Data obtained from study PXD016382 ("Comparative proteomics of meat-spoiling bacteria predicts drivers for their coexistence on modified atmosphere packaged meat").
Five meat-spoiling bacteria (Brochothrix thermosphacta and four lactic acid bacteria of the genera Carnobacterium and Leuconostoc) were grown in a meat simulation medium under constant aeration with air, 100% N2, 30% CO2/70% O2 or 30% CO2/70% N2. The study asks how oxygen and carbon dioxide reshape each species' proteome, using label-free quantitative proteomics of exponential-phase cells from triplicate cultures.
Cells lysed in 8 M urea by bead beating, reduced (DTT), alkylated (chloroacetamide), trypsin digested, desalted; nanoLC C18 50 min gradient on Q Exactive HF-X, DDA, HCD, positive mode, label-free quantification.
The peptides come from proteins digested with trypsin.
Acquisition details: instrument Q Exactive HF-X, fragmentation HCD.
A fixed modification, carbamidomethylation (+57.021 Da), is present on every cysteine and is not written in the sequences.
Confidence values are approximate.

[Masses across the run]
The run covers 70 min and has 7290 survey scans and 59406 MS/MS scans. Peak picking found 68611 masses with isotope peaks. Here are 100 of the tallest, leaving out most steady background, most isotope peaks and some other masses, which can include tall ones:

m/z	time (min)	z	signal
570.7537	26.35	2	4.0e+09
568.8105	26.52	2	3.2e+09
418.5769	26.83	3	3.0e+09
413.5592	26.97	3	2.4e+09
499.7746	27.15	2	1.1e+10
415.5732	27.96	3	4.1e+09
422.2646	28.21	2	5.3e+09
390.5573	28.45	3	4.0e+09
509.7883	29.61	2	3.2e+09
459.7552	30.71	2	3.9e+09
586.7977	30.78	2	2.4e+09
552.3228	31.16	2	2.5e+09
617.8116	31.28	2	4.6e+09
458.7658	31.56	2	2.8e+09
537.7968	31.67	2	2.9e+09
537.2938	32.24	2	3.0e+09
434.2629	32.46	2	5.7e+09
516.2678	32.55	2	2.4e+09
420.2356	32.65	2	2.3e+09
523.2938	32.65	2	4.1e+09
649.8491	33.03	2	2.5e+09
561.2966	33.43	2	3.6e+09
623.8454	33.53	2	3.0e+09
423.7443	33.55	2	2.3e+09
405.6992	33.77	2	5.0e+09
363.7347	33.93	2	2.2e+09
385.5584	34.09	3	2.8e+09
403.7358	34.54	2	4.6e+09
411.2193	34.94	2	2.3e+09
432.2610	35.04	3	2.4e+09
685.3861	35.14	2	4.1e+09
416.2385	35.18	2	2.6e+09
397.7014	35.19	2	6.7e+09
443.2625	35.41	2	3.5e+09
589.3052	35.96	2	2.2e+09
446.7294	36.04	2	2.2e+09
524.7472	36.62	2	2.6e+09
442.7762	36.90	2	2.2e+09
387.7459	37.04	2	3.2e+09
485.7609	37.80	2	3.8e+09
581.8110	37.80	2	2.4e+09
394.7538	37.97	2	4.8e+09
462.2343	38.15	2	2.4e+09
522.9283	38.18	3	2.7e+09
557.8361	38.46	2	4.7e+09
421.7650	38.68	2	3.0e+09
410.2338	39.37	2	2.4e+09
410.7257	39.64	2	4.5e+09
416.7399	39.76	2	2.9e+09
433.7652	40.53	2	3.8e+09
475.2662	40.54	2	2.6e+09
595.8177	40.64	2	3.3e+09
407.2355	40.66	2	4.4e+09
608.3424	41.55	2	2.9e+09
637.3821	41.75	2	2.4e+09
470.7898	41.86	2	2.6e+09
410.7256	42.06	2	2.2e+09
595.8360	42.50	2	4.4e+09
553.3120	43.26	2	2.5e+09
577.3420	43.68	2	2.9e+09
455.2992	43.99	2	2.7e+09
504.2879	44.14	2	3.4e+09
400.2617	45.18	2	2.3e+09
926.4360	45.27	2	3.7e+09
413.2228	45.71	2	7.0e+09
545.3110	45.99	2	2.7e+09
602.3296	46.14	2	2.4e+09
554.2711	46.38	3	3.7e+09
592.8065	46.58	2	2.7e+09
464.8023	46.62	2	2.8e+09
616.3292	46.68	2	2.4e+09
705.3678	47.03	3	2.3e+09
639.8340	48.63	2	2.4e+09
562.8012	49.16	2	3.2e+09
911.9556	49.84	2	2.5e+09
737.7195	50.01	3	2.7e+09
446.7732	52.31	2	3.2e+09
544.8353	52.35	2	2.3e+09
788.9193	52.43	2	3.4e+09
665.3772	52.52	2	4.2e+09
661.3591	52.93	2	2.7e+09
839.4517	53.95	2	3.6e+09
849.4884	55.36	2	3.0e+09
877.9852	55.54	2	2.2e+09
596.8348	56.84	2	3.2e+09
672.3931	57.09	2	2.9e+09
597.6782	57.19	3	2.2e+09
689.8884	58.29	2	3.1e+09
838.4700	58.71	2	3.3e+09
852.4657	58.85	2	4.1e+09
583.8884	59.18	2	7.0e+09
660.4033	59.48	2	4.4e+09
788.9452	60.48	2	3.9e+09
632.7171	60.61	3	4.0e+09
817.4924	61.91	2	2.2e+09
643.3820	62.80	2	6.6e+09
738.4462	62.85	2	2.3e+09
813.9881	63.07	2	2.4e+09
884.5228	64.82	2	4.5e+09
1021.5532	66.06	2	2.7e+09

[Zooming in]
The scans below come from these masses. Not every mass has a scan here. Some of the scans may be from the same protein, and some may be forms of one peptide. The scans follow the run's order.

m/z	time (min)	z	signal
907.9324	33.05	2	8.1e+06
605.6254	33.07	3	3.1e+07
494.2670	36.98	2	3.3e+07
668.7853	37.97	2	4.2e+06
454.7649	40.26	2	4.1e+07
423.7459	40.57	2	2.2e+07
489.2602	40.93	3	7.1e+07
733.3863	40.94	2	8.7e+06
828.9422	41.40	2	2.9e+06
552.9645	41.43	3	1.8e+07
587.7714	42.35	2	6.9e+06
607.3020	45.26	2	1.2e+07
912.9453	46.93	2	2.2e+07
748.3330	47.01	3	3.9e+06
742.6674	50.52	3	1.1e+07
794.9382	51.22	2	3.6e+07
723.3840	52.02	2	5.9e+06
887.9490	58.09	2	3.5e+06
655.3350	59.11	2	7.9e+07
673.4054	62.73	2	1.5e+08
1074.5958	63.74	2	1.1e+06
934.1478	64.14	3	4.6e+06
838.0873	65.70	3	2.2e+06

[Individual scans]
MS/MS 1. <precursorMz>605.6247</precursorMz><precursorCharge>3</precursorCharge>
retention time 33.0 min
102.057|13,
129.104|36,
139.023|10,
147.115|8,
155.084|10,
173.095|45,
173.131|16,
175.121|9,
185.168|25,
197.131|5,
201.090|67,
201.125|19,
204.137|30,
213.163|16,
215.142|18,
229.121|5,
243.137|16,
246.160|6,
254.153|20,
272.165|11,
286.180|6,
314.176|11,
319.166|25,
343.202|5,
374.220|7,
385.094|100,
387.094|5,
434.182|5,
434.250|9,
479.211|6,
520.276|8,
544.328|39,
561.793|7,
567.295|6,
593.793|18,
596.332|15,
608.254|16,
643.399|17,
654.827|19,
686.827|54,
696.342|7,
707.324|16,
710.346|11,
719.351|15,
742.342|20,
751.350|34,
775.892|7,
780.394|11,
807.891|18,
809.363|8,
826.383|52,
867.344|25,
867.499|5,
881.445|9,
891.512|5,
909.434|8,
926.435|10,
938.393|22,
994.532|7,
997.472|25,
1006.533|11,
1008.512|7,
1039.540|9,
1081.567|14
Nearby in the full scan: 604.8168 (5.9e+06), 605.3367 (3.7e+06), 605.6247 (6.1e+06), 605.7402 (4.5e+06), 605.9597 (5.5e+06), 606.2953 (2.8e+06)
First choice: AEIEGEM(+15.99)GDSHVGLQAR
Match confidence: 0.99
Could also be: none in contention
Protein: Protein RecA (recA, A0A1D2LR48)
Annotated peaks: b2 201.090, y13²⁺ 686.827, a2 173.095, y5 544.328, y14²⁺ 751.350, y14-H2O²⁺ 742.342, y13-CH4SO²⁺ 654.827, y15²⁺ 807.891, y11²⁺ 593.793, y6 643.399, y14-CH4SO²⁺ 719.351, immonium E 102.057, b3 314.176, y8²⁺ 434.250, y1 175.121, y10 1039.540, y10²⁺ 520.276, y11-CH4SO²⁺ 561.793, y3 374.220, y15-CH4SO²⁺ 775.892, a3 286.180, y2 246.160, y8 867.499

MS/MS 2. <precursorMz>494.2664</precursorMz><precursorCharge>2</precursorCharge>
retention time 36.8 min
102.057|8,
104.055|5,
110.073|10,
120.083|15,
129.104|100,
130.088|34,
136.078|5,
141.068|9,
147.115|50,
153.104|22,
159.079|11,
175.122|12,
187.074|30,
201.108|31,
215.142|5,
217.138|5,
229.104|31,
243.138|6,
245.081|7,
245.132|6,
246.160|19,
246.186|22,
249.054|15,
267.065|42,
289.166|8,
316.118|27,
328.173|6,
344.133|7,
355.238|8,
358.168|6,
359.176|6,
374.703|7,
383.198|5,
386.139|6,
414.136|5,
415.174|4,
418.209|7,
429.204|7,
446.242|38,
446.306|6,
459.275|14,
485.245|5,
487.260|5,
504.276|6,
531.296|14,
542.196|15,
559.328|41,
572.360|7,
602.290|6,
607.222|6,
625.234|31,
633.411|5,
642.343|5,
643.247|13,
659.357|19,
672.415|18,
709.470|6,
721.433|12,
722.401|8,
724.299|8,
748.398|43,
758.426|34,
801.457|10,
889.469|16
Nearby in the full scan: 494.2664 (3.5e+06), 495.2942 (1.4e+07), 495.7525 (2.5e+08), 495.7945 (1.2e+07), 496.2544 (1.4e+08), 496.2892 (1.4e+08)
First choice: ADELIAEAR
Match confidence: 0.99
Could also be: none in contention
Protein: 2'3' and 3'5' cyclic nucleotide monophosphates phosphodiesterase involved in biofilm formation (pdeB, A0A1D2KHD5)
Annotated peaks: y5 559.328, y4 446.242, b2 187.074, b3 316.118, y2 246.160, y6 672.415, y1 175.122, a2 159.079, y7 801.457, immonium E 102.057, b4 429.204, DEL internal 358.168

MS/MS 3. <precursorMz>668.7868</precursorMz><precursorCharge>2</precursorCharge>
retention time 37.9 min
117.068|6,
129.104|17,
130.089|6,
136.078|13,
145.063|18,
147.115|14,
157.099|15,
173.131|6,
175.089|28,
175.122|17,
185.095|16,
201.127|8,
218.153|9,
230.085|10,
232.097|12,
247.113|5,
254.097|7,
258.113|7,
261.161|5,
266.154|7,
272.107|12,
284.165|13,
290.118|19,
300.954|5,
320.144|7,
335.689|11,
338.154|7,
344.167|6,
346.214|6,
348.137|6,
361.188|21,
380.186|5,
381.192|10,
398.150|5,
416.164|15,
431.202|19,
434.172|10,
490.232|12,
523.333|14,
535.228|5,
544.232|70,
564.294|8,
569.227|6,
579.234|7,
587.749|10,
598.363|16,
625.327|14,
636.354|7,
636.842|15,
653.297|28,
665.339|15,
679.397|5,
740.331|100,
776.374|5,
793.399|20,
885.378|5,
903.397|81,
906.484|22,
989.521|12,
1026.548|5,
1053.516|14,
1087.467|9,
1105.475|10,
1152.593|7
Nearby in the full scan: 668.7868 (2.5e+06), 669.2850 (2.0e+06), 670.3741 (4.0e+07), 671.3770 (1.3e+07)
First choice: SGSW(+15.99)YSYEGER
Match confidence: 0.90
Could also be: none in contention
Protein: Protein RecA (recA, A0A1D2LR48)
Annotated peaks: y6 740.331, y7 903.397, y8-H2O²⁺ 544.232, y5 653.297, y3 361.188, SW(+15.99) internal 290.118, b2 145.063, y1 175.122, b4-H2O 416.164, immonium Y 136.078, b3 232.097, y4 490.232, SW(+15.99)-H2O internal 272.107, y8 1105.475, y9-H2O²⁺ 587.749, b4 434.172, y8-H2O 1087.467, b5-H2O 579.234, a2 117.068, y7-H2O 885.378

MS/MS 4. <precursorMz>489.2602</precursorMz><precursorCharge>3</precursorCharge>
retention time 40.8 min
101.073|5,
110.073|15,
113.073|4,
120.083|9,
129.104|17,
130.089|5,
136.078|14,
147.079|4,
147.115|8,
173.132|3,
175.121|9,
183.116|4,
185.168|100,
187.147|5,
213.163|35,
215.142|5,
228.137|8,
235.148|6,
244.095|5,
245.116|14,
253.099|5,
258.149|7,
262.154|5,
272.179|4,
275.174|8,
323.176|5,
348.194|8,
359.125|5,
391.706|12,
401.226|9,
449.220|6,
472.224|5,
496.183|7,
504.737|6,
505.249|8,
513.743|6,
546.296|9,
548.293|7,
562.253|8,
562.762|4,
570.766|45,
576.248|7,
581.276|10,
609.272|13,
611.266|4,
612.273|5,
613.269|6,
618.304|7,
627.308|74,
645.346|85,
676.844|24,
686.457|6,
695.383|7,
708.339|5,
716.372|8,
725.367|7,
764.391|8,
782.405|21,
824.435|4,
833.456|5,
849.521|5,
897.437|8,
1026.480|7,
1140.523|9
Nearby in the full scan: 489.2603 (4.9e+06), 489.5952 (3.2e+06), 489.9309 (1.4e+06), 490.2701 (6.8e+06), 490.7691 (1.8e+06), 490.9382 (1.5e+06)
First choice: IVINEDHPFRPE
Match confidence: 0.99
Could also be: none in contention
Protein: 2'3' and 3'5' cyclic nucleotide monophosphates phosphodiesterase involved in biofilm formation (pdeB, A0A1D2KHD5)
Annotated peaks: a2 185.168, y5 645.346, y10²⁺ 627.308, y9²⁺ 570.766, b2 213.163, y11²⁺ 676.844, y6 782.405, immonium H 110.073, y2 245.116, y6²⁺ 391.706, immonium F 120.083, y9 1140.523, IN internal 228.137, y7 897.437, y9-NH3²⁺ 562.253, y6-H2O 764.391, NEDH internal 496.183, y10-H2O²⁺ 618.304, y8 1026.480, y4 548.293, y7²⁺ 449.220, y8²⁺ 513.743, y8-H2O²⁺ 504.737, NED internal 359.125, NE internal 244.095, y5²⁺ 323.176, DH internal 253.099

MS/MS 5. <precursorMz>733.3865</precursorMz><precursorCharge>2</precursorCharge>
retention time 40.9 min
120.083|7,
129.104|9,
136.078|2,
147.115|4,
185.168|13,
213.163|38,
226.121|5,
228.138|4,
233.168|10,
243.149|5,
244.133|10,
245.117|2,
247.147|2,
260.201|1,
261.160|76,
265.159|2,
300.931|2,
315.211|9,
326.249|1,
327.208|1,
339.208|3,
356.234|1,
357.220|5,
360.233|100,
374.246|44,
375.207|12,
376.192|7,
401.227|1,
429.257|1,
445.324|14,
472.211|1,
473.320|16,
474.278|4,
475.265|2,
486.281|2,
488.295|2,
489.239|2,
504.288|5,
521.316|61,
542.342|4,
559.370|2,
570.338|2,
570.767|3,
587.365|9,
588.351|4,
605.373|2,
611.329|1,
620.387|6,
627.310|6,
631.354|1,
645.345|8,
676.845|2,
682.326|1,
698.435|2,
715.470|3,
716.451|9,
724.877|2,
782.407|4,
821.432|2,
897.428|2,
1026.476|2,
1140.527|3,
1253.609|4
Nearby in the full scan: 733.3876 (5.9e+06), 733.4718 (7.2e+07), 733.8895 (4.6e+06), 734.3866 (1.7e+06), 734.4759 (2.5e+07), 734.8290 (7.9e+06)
Same neutral mass as scan 4, at another charge and at about the same time. The peaks in common include scan 4's y5, y6, y7, y8, y9, y9²⁺, y10²⁺ and y11²⁺.
First choice: IVINEDHPFRPE
Match confidence: 0.99
Could also be: none in contention
Protein: 2'3' and 3'5' cyclic nucleotide monophosphates phosphodiesterase involved in biofilm formation (pdeB, A0A1D2KHD5)
Annotated peaks: b2 213.163, a2 185.168, y5 645.345, immonium F 120.083, y10²⁺ 627.310, y6 782.407, y10 1253.609, y9 1140.527, y9²⁺ 570.767, y11²⁺ 676.845, b7 821.432, y7 897.428, y2 245.117, p-NH3²⁺ 724.877, y8 1026.476, b3 326.249, b10²⁺ 611.329

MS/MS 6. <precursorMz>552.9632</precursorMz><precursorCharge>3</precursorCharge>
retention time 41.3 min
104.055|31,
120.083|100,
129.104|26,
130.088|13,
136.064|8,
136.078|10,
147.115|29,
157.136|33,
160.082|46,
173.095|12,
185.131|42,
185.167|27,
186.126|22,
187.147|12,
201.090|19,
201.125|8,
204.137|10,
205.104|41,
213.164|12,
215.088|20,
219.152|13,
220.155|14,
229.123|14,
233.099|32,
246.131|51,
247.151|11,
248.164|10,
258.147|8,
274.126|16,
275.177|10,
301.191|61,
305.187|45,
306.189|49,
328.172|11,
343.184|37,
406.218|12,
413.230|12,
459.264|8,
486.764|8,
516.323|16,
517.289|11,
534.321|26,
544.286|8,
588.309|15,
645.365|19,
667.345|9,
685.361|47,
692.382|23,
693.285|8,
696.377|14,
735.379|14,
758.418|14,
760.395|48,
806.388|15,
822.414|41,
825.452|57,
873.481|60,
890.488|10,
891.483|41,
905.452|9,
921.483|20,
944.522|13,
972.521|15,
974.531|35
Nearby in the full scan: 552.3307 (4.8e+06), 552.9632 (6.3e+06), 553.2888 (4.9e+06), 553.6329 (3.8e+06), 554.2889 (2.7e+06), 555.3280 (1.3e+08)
First choice: CLIRPANFPEGTPGK
Match confidence: 0.99
Could also be: none in contention
Protein: 2'3' and 3'5' cyclic nucleotide monophosphates phosphodiesterase involved in biofilm formation (pdeB, A0A1D2KHD5)
Annotated peaks: immonium F 120.083, y3 301.191, b7 825.452, a2 246.131, y7 685.361, y7²⁺ 343.184, y1 147.115, y1-H2O 129.104, y13²⁺ 692.382, y2-H2O 186.126, b2 274.126, y6 588.309, b8 972.521, a8 944.522, y1-NH3 130.088, b7²⁺ 413.230, y2 204.137, y7-H2O 667.345, y5 459.264, b8²⁺ 486.764
Probable second peptide in the scan: MTLDELQQK (2+), giving b2 233.099, y2 275.177, y4 516.323, y5 645.365, y6 760.395, y7 873.481, y8 974.531

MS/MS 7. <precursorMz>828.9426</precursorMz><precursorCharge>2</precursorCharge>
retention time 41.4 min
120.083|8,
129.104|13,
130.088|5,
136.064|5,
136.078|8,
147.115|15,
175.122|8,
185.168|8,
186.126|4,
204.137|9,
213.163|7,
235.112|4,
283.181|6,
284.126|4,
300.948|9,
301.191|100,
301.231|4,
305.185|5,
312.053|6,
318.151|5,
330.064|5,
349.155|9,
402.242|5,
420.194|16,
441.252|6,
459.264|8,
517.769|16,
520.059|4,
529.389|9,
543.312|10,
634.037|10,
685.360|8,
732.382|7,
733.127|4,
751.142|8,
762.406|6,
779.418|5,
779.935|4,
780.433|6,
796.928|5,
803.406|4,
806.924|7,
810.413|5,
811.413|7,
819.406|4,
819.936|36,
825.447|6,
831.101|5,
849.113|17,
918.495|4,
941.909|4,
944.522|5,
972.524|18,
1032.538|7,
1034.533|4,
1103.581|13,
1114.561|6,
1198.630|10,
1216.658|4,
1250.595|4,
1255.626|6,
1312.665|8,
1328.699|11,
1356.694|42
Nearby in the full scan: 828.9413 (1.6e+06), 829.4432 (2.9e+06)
Same neutral mass as scan 6, at another charge and at about the same time. Recurring here: scan 6's b7, b8, y1, y2, y3, y5 and y7.
First choice: CLIRPANFPEGTPGK
Match confidence: 0.99
Could also be: none in contention
Protein: 2'3' and 3'5' cyclic nucleotide monophosphates phosphodiesterase involved in biofilm formation (pdeB, A0A1D2KHD5)
Annotated peaks: y3 301.191, b12 1356.694, p-H2O²⁺ 819.936, b8 972.524, y1 147.115, y1-H2O 129.104, a12 1328.699, b10 1198.630, b4 543.312, y2 204.137, y7 685.360, y5 459.264, immonium F 120.083, y3-H2O 283.181, y5-H2O 441.252, b7 825.447, y11 1114.561, a8 944.522, y1-NH3 130.088, y4 402.242, y2-H2O 186.126, PEG internal 284.126

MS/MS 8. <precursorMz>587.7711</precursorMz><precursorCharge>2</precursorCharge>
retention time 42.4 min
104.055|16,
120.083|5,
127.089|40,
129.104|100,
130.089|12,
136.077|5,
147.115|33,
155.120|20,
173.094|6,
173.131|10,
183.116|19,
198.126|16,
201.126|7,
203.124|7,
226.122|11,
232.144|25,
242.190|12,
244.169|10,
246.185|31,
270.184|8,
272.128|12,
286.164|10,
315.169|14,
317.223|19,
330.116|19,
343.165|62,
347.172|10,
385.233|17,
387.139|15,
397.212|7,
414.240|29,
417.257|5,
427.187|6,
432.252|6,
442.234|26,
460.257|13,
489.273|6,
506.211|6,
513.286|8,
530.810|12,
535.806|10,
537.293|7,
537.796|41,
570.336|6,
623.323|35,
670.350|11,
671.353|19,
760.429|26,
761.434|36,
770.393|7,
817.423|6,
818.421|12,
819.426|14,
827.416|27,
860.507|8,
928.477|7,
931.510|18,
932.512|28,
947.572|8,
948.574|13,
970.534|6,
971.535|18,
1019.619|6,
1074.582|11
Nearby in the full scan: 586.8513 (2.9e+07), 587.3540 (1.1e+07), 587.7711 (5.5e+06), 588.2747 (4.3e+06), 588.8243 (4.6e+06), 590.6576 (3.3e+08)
First choice: EAM(+15.99)GFYLDGR
Match confidence: 0.99
Could also be: none in contention
Protein: 2'3' and 3'5' cyclic nucleotide monophosphates phosphodiesterase involved in biofilm formation (pdeB, A0A1D2KHD5)
Annotated peaks: y5 623.323, y7 827.416, y2 232.144, b3-H2O 330.116, immonium M 104.055, b4-H2O 387.139, y4 460.257, y3 347.172, y6 770.393, a2 173.094, immonium Y 136.077, immonium F 120.083

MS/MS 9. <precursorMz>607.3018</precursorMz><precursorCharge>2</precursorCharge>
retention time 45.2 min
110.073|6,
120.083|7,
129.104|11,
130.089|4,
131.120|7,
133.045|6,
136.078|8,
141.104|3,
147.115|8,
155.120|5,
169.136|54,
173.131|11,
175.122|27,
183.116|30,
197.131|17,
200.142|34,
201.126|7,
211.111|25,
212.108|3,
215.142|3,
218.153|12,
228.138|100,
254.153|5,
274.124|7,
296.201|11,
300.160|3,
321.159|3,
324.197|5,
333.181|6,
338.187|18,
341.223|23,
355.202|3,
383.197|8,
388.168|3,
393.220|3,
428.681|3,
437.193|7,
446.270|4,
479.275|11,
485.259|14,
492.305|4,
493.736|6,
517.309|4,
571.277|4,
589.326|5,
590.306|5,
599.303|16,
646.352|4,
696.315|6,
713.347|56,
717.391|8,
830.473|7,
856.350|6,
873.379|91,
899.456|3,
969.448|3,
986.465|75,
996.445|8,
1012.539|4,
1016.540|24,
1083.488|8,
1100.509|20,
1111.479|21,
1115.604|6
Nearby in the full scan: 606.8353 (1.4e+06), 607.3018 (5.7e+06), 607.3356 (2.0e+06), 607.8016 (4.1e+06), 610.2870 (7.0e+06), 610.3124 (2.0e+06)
First choice: LNLCNNFYR
Match confidence: 0.99
Could also be: none in contention
Protein: LuxR family transcriptional regulator (BTBSAS_20084, A0A1D2L200)
Annotated peaks: b2 228.138, y6 873.379, y7 986.465, y5 713.347, a2 200.142, y1 175.122, b2-NH3 211.111, b3 341.223, y8 1100.509, y2 338.187, y4 599.303, y3 485.259, immonium Y 136.078, y8-NH3 1083.488, LC internal 274.124, immonium F 120.083, y6²⁺ 437.193, y7²⁺ 493.736, immonium C(cam) 133.045, y5-NH3 696.315, y6-NH3 856.350, b3-NH3 324.197, NLC internal 388.168, y6-NH3²⁺ 428.681, y2-NH3 321.159, y7-NH3 969.448

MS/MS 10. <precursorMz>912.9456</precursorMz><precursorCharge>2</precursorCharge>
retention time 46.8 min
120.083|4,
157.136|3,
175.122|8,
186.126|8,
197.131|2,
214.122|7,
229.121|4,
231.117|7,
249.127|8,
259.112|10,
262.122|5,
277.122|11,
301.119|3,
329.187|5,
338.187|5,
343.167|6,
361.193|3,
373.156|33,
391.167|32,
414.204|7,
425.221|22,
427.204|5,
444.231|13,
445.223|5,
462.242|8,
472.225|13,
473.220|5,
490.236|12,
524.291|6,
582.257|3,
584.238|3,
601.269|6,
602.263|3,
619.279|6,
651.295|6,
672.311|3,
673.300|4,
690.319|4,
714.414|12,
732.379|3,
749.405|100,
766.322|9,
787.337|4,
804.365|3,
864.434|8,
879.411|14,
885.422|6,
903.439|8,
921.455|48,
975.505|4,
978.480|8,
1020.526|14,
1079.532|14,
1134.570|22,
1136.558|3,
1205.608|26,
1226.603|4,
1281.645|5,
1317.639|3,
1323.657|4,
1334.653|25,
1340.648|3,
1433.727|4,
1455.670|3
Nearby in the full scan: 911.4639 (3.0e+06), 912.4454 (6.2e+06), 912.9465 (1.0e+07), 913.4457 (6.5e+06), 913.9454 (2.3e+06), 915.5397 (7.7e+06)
First choice: EFNVEANVGDPQVSYR as its M+1 isotope
Match confidence: 0.90
Could also be: none in contention
Protein: Elongation factor G (fusA, A0A1D2JVD7)
Annotated peaks: y6 749.405, y8 921.455, b3-H2O 373.156, b3 391.167, y11 1205.608, y12 1334.653, y3 425.221, y10 1134.570, y9 1020.526, b4-H2O 472.225, b4 490.236, b2 277.122, b2-H2O 259.112, NV-CO internal 186.126, y1 175.122, a4 462.242, b8 903.439, y7 864.434, a2 249.127, NV internal 214.122, NVEA internal 414.204, NVE internal 343.167, b8-H2O 885.422, y4 524.291, b5-H2O 601.269, b5 619.279, y2 338.187, FN internal 262.122, b6 690.319, b7-NH3 787.337, immonium F 120.083, y13 1433.727, VE internal 229.121, b7 804.365, b6-H2O 672.311, FNV internal 361.193, y6-NH3 732.379

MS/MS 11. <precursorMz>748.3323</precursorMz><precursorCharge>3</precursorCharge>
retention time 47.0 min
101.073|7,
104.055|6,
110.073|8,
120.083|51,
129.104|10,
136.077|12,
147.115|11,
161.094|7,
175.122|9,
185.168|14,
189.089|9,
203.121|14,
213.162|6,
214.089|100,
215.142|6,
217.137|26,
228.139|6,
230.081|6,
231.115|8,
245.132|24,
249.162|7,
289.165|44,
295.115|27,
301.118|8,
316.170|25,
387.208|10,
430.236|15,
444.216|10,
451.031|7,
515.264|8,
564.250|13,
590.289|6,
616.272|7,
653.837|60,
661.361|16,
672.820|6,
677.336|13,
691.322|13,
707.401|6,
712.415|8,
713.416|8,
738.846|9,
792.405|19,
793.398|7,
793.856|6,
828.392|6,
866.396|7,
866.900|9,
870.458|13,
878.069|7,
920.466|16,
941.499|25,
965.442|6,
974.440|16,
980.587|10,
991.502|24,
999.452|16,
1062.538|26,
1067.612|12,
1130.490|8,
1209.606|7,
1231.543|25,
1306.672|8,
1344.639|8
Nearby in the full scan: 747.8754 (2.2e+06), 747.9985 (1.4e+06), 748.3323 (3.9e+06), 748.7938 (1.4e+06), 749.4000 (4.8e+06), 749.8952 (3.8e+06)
First choice: FM(+15.99)TDGAQMITMGNHTWDNR as its M+1 isotope
Match confidence: 0.99
Could also be: none in contention
Protein: 2'3' and 3'5' cyclic nucleotide monophosphates phosphodiesterase involved in biofilm formation (pdeB, A0A1D2KHD5)
Annotated peaks: immonium F 120.083, y2 289.165, b2 295.115, y10 1231.543, y8 999.452, y17²⁺ 974.440, y5 691.322, y1 175.122, y15²⁺ 13C 866.900, y9 1130.490, immonium H 110.073, b2-CH4SO 231.115, y11 1344.639, y15²⁺ 866.396, y10²⁺ 616.272, immonium Q 101.073, y11²⁺ 672.820, y6 828.392, y13-NH3²⁺ 793.856, immonium M 104.055, y17-H2O²⁺ 965.442

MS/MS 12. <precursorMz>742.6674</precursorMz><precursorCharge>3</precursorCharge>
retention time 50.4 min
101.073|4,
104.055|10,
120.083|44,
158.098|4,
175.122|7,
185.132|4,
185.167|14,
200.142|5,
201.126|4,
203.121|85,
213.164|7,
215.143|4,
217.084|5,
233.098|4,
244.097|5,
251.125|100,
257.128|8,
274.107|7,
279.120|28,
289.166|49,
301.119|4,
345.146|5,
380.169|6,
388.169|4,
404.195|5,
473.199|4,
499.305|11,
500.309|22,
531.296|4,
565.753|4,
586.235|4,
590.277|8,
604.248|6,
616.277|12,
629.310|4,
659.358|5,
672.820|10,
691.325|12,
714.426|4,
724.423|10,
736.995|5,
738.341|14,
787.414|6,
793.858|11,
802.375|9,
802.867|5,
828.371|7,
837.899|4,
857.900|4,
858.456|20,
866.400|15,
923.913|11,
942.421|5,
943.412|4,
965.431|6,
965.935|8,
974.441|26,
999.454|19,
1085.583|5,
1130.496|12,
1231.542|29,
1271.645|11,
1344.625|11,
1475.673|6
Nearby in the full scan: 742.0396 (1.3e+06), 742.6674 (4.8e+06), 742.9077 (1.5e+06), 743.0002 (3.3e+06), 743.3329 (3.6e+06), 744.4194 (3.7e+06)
First choice: FMTDGAQMITMGNHTWDNR
Match confidence: 0.99
Could also be: none in contention
Protein: 2'3' and 3'5' cyclic nucleotide monophosphates phosphodiesterase involved in biofilm formation (pdeB, A0A1D2KHD5)
Annotated peaks: a2 251.125, y2 289.166, immonium F 120.083, y10 1231.542, b2 279.120, y17²⁺ 974.441, y8 999.454, y15²⁺ 866.400, y12²⁺ 738.341, y5 691.325, y10²⁺ 616.277, y9 1130.496, y11 1344.625, y13-NH3²⁺ 793.858, y16²⁺ 923.913, immonium M 104.055, y11²⁺ 672.820, y13²⁺ 802.375, y17-NH3²⁺ 965.935, y4 590.277, GAQ internal 257.128, y1 175.122, TDG internal 274.107, y12 1475.673, y17-H2O²⁺ 965.431, b3 380.169, y3 404.195, TDGA internal 345.146, p-NH3³⁺ 736.995, TD internal 217.084, DGA internal 244.097, y9²⁺ 565.753, MT internal 233.098, GAQM internal 388.169, immonium Q 101.073, IT internal 215.143
Probable second peptide in the scan: LVGENIAQQLENR (2+), giving b2 213.164, y4 531.296, y5 659.358, y6 787.414, y7 858.456, y9 1085.583, y11 1271.645

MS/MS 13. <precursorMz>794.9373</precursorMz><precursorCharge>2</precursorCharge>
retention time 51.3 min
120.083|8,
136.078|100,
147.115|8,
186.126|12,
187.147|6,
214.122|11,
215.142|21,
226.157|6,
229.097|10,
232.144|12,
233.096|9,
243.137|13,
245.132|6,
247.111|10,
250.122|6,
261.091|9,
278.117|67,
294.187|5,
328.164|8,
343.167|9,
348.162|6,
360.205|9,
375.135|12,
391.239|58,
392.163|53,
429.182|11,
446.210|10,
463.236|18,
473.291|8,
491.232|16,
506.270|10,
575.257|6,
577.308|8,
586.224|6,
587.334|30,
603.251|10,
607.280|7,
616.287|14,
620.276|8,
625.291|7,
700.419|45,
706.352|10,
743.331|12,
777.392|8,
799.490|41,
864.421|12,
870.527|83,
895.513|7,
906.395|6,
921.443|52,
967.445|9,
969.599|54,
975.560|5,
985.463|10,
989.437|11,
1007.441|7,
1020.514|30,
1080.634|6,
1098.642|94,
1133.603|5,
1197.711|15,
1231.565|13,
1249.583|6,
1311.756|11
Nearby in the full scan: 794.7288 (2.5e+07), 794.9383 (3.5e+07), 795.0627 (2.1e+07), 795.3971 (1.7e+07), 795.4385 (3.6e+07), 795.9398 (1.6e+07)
First choice: YNNVEVAVINLQGR
Match confidence: 0.99
Could also be: none in contention
Protein: 2'3' and 3'5' cyclic nucleotide monophosphates phosphodiesterase involved in biofilm formation (pdeB, A0A1D2KHD5)
Annotated peaks: immonium Y 136.078, y10 1098.642, y8 870.527, b2 278.117, y9 969.599, b3 392.163, y6 700.419, y7 799.490, y5 587.334, a4 463.236, b4 491.232, y11 1197.711, y2 232.144, NV-CO internal 186.126, b3-NH3 375.135, y12 1311.756, NV internal 214.122, NN internal 229.097, b5-NH3 603.251, y3 360.205, NVE internal 343.167, b2-NH3 261.091, y4 473.291, b5 620.276, NNV internal 328.164, y10-H2O 1080.634, a2 250.122
Probable second peptide in the scan: ELPKGDDETYTIVGSAEADPFK (3+), giving y1 147.115, b2 243.137, y2 294.187, y3 391.239, y4 506.270, y5 577.308, y6 706.352, y7 777.392, y8 864.421, y9 921.443, b9 985.463, y10 1020.514, y11 1133.603, b11 1249.583

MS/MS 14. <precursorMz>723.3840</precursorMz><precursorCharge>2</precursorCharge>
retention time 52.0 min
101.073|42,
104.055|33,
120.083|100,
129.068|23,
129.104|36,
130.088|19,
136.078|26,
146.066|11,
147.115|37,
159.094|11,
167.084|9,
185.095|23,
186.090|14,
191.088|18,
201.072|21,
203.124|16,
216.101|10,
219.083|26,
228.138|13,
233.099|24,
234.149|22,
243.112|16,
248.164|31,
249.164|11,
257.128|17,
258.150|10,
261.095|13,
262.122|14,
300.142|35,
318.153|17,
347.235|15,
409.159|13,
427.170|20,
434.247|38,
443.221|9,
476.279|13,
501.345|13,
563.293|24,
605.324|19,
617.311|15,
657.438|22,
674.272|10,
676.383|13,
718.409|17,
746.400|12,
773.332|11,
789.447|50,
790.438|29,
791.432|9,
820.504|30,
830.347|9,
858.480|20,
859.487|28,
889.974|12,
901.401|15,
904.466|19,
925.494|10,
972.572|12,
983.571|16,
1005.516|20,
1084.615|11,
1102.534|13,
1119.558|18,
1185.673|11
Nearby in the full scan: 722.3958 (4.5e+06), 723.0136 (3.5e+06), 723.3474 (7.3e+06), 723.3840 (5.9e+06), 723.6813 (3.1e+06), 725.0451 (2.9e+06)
First choice: EMTTYYGVIQIK
Match confidence: 0.99
Could also be: none in contention
Protein: LuxR family transcriptional regulator (BTBSAS_20084, A0A1D2L200)
Annotated peaks: immonium Q 101.073, y1 147.115, y1-H2O 129.104, immonium M 104.055, y7 820.504, immonium Y 136.078, a2 233.099, y6 657.438, y1-NH3 130.088, y8 983.571, y4 501.345, b2 261.095, y10 1185.673, y9 1084.615
Probable second peptide in the scan: MSVAYLDKENNIAIEELSK (3+), giving b2 219.083, y2 234.149, b3 318.153, y3 347.235, y4 476.279, y5 605.324, y6 718.409, y7 789.447

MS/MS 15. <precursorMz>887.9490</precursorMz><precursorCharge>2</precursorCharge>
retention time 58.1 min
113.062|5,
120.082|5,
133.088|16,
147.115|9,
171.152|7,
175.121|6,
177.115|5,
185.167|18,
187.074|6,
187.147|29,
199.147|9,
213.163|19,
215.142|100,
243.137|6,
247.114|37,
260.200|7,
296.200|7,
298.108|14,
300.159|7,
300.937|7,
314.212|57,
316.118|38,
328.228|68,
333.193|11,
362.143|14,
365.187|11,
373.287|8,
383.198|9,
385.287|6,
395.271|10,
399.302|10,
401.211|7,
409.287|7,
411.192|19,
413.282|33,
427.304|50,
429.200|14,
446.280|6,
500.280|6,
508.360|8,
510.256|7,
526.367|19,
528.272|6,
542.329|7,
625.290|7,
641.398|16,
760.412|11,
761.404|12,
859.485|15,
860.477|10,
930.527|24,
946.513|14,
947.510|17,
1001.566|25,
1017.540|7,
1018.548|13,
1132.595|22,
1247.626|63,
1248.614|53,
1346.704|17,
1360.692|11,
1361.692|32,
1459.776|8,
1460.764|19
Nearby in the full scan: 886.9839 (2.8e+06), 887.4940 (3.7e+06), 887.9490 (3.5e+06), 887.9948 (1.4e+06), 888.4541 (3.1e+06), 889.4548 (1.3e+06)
First choice: EGELVDMAAEEDIIIK
Match confidence: 0.90
Could also be: none in contention
Protein: Protein RecA (recA, A0A1D2LR48)
Annotated peaks: y11 1247.626, b3 316.118, y9 1001.566, y8 930.527, y10 1132.595, b4-H2O 411.192, y12 1346.704, y7 859.485, b3-H2O 298.108, b4 429.200, y1 147.115, y3 373.287, y13 1459.776, y2 260.200, GEL internal 300.159, b6-H2O 625.290, a4 401.211, b5-H2O 510.256, b2 187.074, b5 528.272, a5 500.280
Probable second peptide in the scan: TLVVIDDASVNAEISAR (2+), giving y1 175.121, b2 215.142, b3 314.212, y3 333.193, b4 413.282, y4 446.280, b5 526.367, b6 641.398, y9 946.513, y10 1017.540, y13 1360.692

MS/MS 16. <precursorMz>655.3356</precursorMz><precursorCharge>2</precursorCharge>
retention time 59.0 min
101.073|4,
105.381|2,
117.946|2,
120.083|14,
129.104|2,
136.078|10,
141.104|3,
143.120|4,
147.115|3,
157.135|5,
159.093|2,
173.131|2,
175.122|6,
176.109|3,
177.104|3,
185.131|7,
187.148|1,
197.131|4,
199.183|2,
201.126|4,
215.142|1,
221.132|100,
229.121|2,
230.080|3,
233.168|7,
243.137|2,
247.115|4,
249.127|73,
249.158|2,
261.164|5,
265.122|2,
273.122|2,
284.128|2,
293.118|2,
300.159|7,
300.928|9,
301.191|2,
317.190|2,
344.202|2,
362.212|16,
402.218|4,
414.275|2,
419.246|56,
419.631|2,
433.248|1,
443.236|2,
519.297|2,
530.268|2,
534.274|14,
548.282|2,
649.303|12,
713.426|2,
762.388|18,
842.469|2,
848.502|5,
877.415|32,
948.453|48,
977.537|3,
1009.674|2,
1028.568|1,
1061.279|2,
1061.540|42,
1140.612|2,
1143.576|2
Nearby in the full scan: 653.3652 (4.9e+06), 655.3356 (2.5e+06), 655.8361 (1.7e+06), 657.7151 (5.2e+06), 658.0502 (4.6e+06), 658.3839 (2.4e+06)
First choice: TFLADLDDPFR
Match confidence: 0.99
Could also be: none in contention
Protein: 2'3' and 3'5' cyclic nucleotide monophosphates phosphodiesterase involved in biofilm formation (pdeB, A0A1D2KHD5)
Annotated peaks: a2 221.132, b2 249.127, y3 419.246, y8 948.453, y9 1061.540, y7 877.415, y6 762.388, b3 362.212, immonium F 120.083, y4 534.274, y5 649.303, LAD internal 300.159, FL-CO internal 233.168, LA internal 185.131, y1 175.122, LA-CO internal 157.135, FL internal 261.164, DL-CO internal 201.126, y3-NH3 402.218, DL internal 229.121, b5 548.282, b3-H2O 344.202, b5-H2O 530.268, b4 433.248

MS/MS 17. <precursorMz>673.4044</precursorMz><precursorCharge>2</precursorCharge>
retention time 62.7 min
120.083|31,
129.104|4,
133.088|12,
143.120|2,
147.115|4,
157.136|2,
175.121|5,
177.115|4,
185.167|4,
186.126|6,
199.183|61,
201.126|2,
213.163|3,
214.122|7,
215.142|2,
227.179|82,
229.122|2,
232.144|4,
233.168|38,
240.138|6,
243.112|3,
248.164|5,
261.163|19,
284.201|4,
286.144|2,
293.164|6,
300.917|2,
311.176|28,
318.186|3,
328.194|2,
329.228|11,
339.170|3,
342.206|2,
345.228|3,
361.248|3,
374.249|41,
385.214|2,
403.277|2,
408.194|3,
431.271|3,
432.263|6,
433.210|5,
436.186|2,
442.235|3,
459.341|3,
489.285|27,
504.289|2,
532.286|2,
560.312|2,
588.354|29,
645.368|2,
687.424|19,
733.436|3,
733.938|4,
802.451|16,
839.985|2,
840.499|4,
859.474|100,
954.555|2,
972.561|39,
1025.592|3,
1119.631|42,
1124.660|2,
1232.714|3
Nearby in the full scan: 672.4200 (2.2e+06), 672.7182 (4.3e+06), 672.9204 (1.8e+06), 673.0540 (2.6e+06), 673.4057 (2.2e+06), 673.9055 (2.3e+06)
First choice: ILFIGDVVGSLGR
Match confidence: 0.99
Could also be: none in contention
Protein: 2'3' and 3'5' cyclic nucleotide monophosphates phosphodiesterase involved in biofilm formation (pdeB, A0A1D2KHD5)
Annotated peaks: y9 859.474, b2 227.179, a2 199.183, y11 1119.631, b3 374.249, y10 972.561, LF-CO internal 233.168, immonium F 120.083, y6 588.354, y5 489.285, y7 687.424, LF internal 261.163, y8 802.451, y4 432.263, y1 175.121, y2 232.144, y3 345.228, FIG internal 318.186, LFIG internal 431.271, y12 1232.714, IGD internal 286.144, SL internal 201.126, IGDV internal 385.214, y10-H2O 954.555

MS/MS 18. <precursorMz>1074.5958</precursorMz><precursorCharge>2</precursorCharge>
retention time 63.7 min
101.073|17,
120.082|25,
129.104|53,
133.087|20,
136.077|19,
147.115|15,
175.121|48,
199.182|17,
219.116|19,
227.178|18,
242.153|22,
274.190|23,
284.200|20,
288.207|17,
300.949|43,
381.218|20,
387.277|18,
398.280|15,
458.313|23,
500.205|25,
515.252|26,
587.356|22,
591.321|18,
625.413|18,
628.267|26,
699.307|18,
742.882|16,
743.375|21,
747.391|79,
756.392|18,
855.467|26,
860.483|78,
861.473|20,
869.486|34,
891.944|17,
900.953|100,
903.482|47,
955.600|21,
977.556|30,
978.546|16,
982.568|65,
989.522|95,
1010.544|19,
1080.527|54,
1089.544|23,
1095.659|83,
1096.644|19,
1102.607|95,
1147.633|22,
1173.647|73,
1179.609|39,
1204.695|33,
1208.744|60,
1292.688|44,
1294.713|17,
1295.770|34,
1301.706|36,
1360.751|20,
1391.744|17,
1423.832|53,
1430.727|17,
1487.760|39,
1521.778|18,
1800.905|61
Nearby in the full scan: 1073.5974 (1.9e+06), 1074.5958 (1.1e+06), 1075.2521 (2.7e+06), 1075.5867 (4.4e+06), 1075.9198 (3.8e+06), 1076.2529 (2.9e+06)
First choice: INDTALQVIVGTDVEFVADK as its M+1 isotope
Match confidence: 0.75
Could also be: none in contention
Protein: Phosphotransferase system (PTS) N-acetylglucosamine-specific enzyme IICB component (nagP, A0A2X0QM51), if the peptide is right
Annotated peaks: y10 1080.527, y1-H2O 129.104, y12 1292.688, y11 1179.609, b5 515.252, b8 855.467, immonium F 120.082, b7 756.392, immonium Q 101.073, y13 1391.744, y1 147.115

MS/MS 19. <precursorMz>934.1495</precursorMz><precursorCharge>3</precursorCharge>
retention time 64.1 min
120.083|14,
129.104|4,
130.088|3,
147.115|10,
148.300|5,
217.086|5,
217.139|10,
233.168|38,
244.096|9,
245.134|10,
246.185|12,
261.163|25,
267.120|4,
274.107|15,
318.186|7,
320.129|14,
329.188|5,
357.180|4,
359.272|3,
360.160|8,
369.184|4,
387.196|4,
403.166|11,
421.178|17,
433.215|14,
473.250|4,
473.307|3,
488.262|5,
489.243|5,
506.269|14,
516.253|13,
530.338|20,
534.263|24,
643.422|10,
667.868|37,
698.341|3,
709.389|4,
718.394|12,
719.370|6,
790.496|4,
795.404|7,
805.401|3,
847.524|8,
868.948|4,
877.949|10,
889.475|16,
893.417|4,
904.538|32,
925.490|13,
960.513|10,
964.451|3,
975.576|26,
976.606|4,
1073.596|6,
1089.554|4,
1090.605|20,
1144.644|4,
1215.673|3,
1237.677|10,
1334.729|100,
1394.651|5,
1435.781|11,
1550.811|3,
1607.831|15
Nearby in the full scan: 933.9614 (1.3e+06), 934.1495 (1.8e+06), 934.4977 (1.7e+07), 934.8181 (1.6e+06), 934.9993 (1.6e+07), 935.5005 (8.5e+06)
First choice: no reliable match

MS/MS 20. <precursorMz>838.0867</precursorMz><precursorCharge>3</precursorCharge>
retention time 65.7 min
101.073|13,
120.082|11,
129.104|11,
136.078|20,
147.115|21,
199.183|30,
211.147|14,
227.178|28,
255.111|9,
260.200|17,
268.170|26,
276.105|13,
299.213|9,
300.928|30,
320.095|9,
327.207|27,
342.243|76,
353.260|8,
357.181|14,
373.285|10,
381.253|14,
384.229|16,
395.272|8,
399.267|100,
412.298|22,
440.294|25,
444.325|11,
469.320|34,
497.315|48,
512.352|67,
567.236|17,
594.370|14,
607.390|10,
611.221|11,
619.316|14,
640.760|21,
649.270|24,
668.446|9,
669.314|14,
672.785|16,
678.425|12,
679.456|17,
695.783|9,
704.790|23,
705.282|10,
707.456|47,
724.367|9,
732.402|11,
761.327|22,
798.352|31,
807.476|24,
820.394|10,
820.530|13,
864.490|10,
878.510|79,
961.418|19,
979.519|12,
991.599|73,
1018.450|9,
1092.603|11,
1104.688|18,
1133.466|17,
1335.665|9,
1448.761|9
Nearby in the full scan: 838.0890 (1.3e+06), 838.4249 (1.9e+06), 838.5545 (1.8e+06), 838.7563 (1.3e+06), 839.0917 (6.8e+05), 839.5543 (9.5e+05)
First choice: M(+15.99)VHN(+0.98)GIEYGDMQLIAESYALLK
Match confidence: 0.80
Could also be: MVH(+15.99)N(+0.98)GIEYGDMQLIAESYALLK, 0.05
The peaks do not settle the modification site.
Protein: 6-phosphogluconate dehydrogenase, decarboxylating (gndA, A0AAW8RB74, Carnobacterium divergens)
Annotated peaks under the best match: b7 798.352, y1 147.115, immonium Y 136.078, b8 961.418, y2 260.200, b10 1133.466, b10²⁺ 567.236, b6 669.314, immonium Q 101.073, y1-H2O 129.104, y4 444.325, y3 373.285, y5 607.390, b9 1018.450

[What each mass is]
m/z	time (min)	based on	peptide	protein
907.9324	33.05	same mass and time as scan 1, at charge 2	AEIEGEM(+15.99)GDSHVGLQAR	recA
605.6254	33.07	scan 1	AEIEGEM(+15.99)GDSHVGLQAR	recA
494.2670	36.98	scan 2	ADELIAEAR	pdeB
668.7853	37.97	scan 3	SGSW(+15.99)YSYEGER	recA
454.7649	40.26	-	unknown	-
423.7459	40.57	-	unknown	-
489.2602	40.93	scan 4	IVINEDHPFRPE	pdeB
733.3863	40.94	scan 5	IVINEDHPFRPE	pdeB
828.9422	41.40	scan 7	CLIRPANFPEGTPGK	pdeB
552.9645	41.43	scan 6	CLIRPANFPEGTPGK	pdeB
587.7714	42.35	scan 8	EAM(+15.99)GFYLDGR	pdeB
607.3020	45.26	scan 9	LNLCNNFYR	LuxR family transcriptional regulator (A0A1D2L200)
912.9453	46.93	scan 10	EFNVEANVGDPQVSYR as its M+1 isotope	fusA
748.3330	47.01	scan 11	FM(+15.99)TDGAQMITMGNHTWDNR as its M+1 isotope	pdeB
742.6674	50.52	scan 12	FMTDGAQMITMGNHTWDNR	pdeB
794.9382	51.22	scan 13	YNNVEVAVINLQGR	pdeB
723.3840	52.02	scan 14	EMTTYYGVIQIK	LuxR family transcriptional regulator (A0A1D2L200)
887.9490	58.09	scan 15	EGELVDMAAEEDIIIK	recA
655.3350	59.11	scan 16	TFLADLDDPFR	pdeB
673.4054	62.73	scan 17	ILFIGDVVGSLGR	pdeB
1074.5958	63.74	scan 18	INDTALQVIVGTDVEFVADK as its M+1 isotope (uncertain)	nagP, if the peptide is right
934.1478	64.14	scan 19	unknown	-
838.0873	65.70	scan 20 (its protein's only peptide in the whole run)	M(+15.99)VHN(+0.98)GIEYGDMQLIAESYALLK (site uncertain)	gndA (rests on one peptide)

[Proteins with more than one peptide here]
- Scans 1, 3 and 15: 3 peptides of Protein RecA (recA, A0A1D2LR48). These scans cover residues 151-167 and 269-295 of its 350 residues.
- Scans 2, 4, 5, 6, 7, 8, 11, 12, 13, 16 and 17: 8 peptides of 2'3' and 3'5' cyclic nucleotide monophosphates phosphodiesterase involved in biofilm formation (pdeB, A0A1D2KHD5). These scans cover residues 3-15, 55-73, 84-98, 105-129, 131-139, 158-167 and 255-266 of its 266 residues.
- Scans 9 and 14: 2 peptides of LuxR family transcriptional regulator (BTBSAS_20084, A0A1D2L200). These scans cover residues 15-26 and 50-58 of its 119 residues.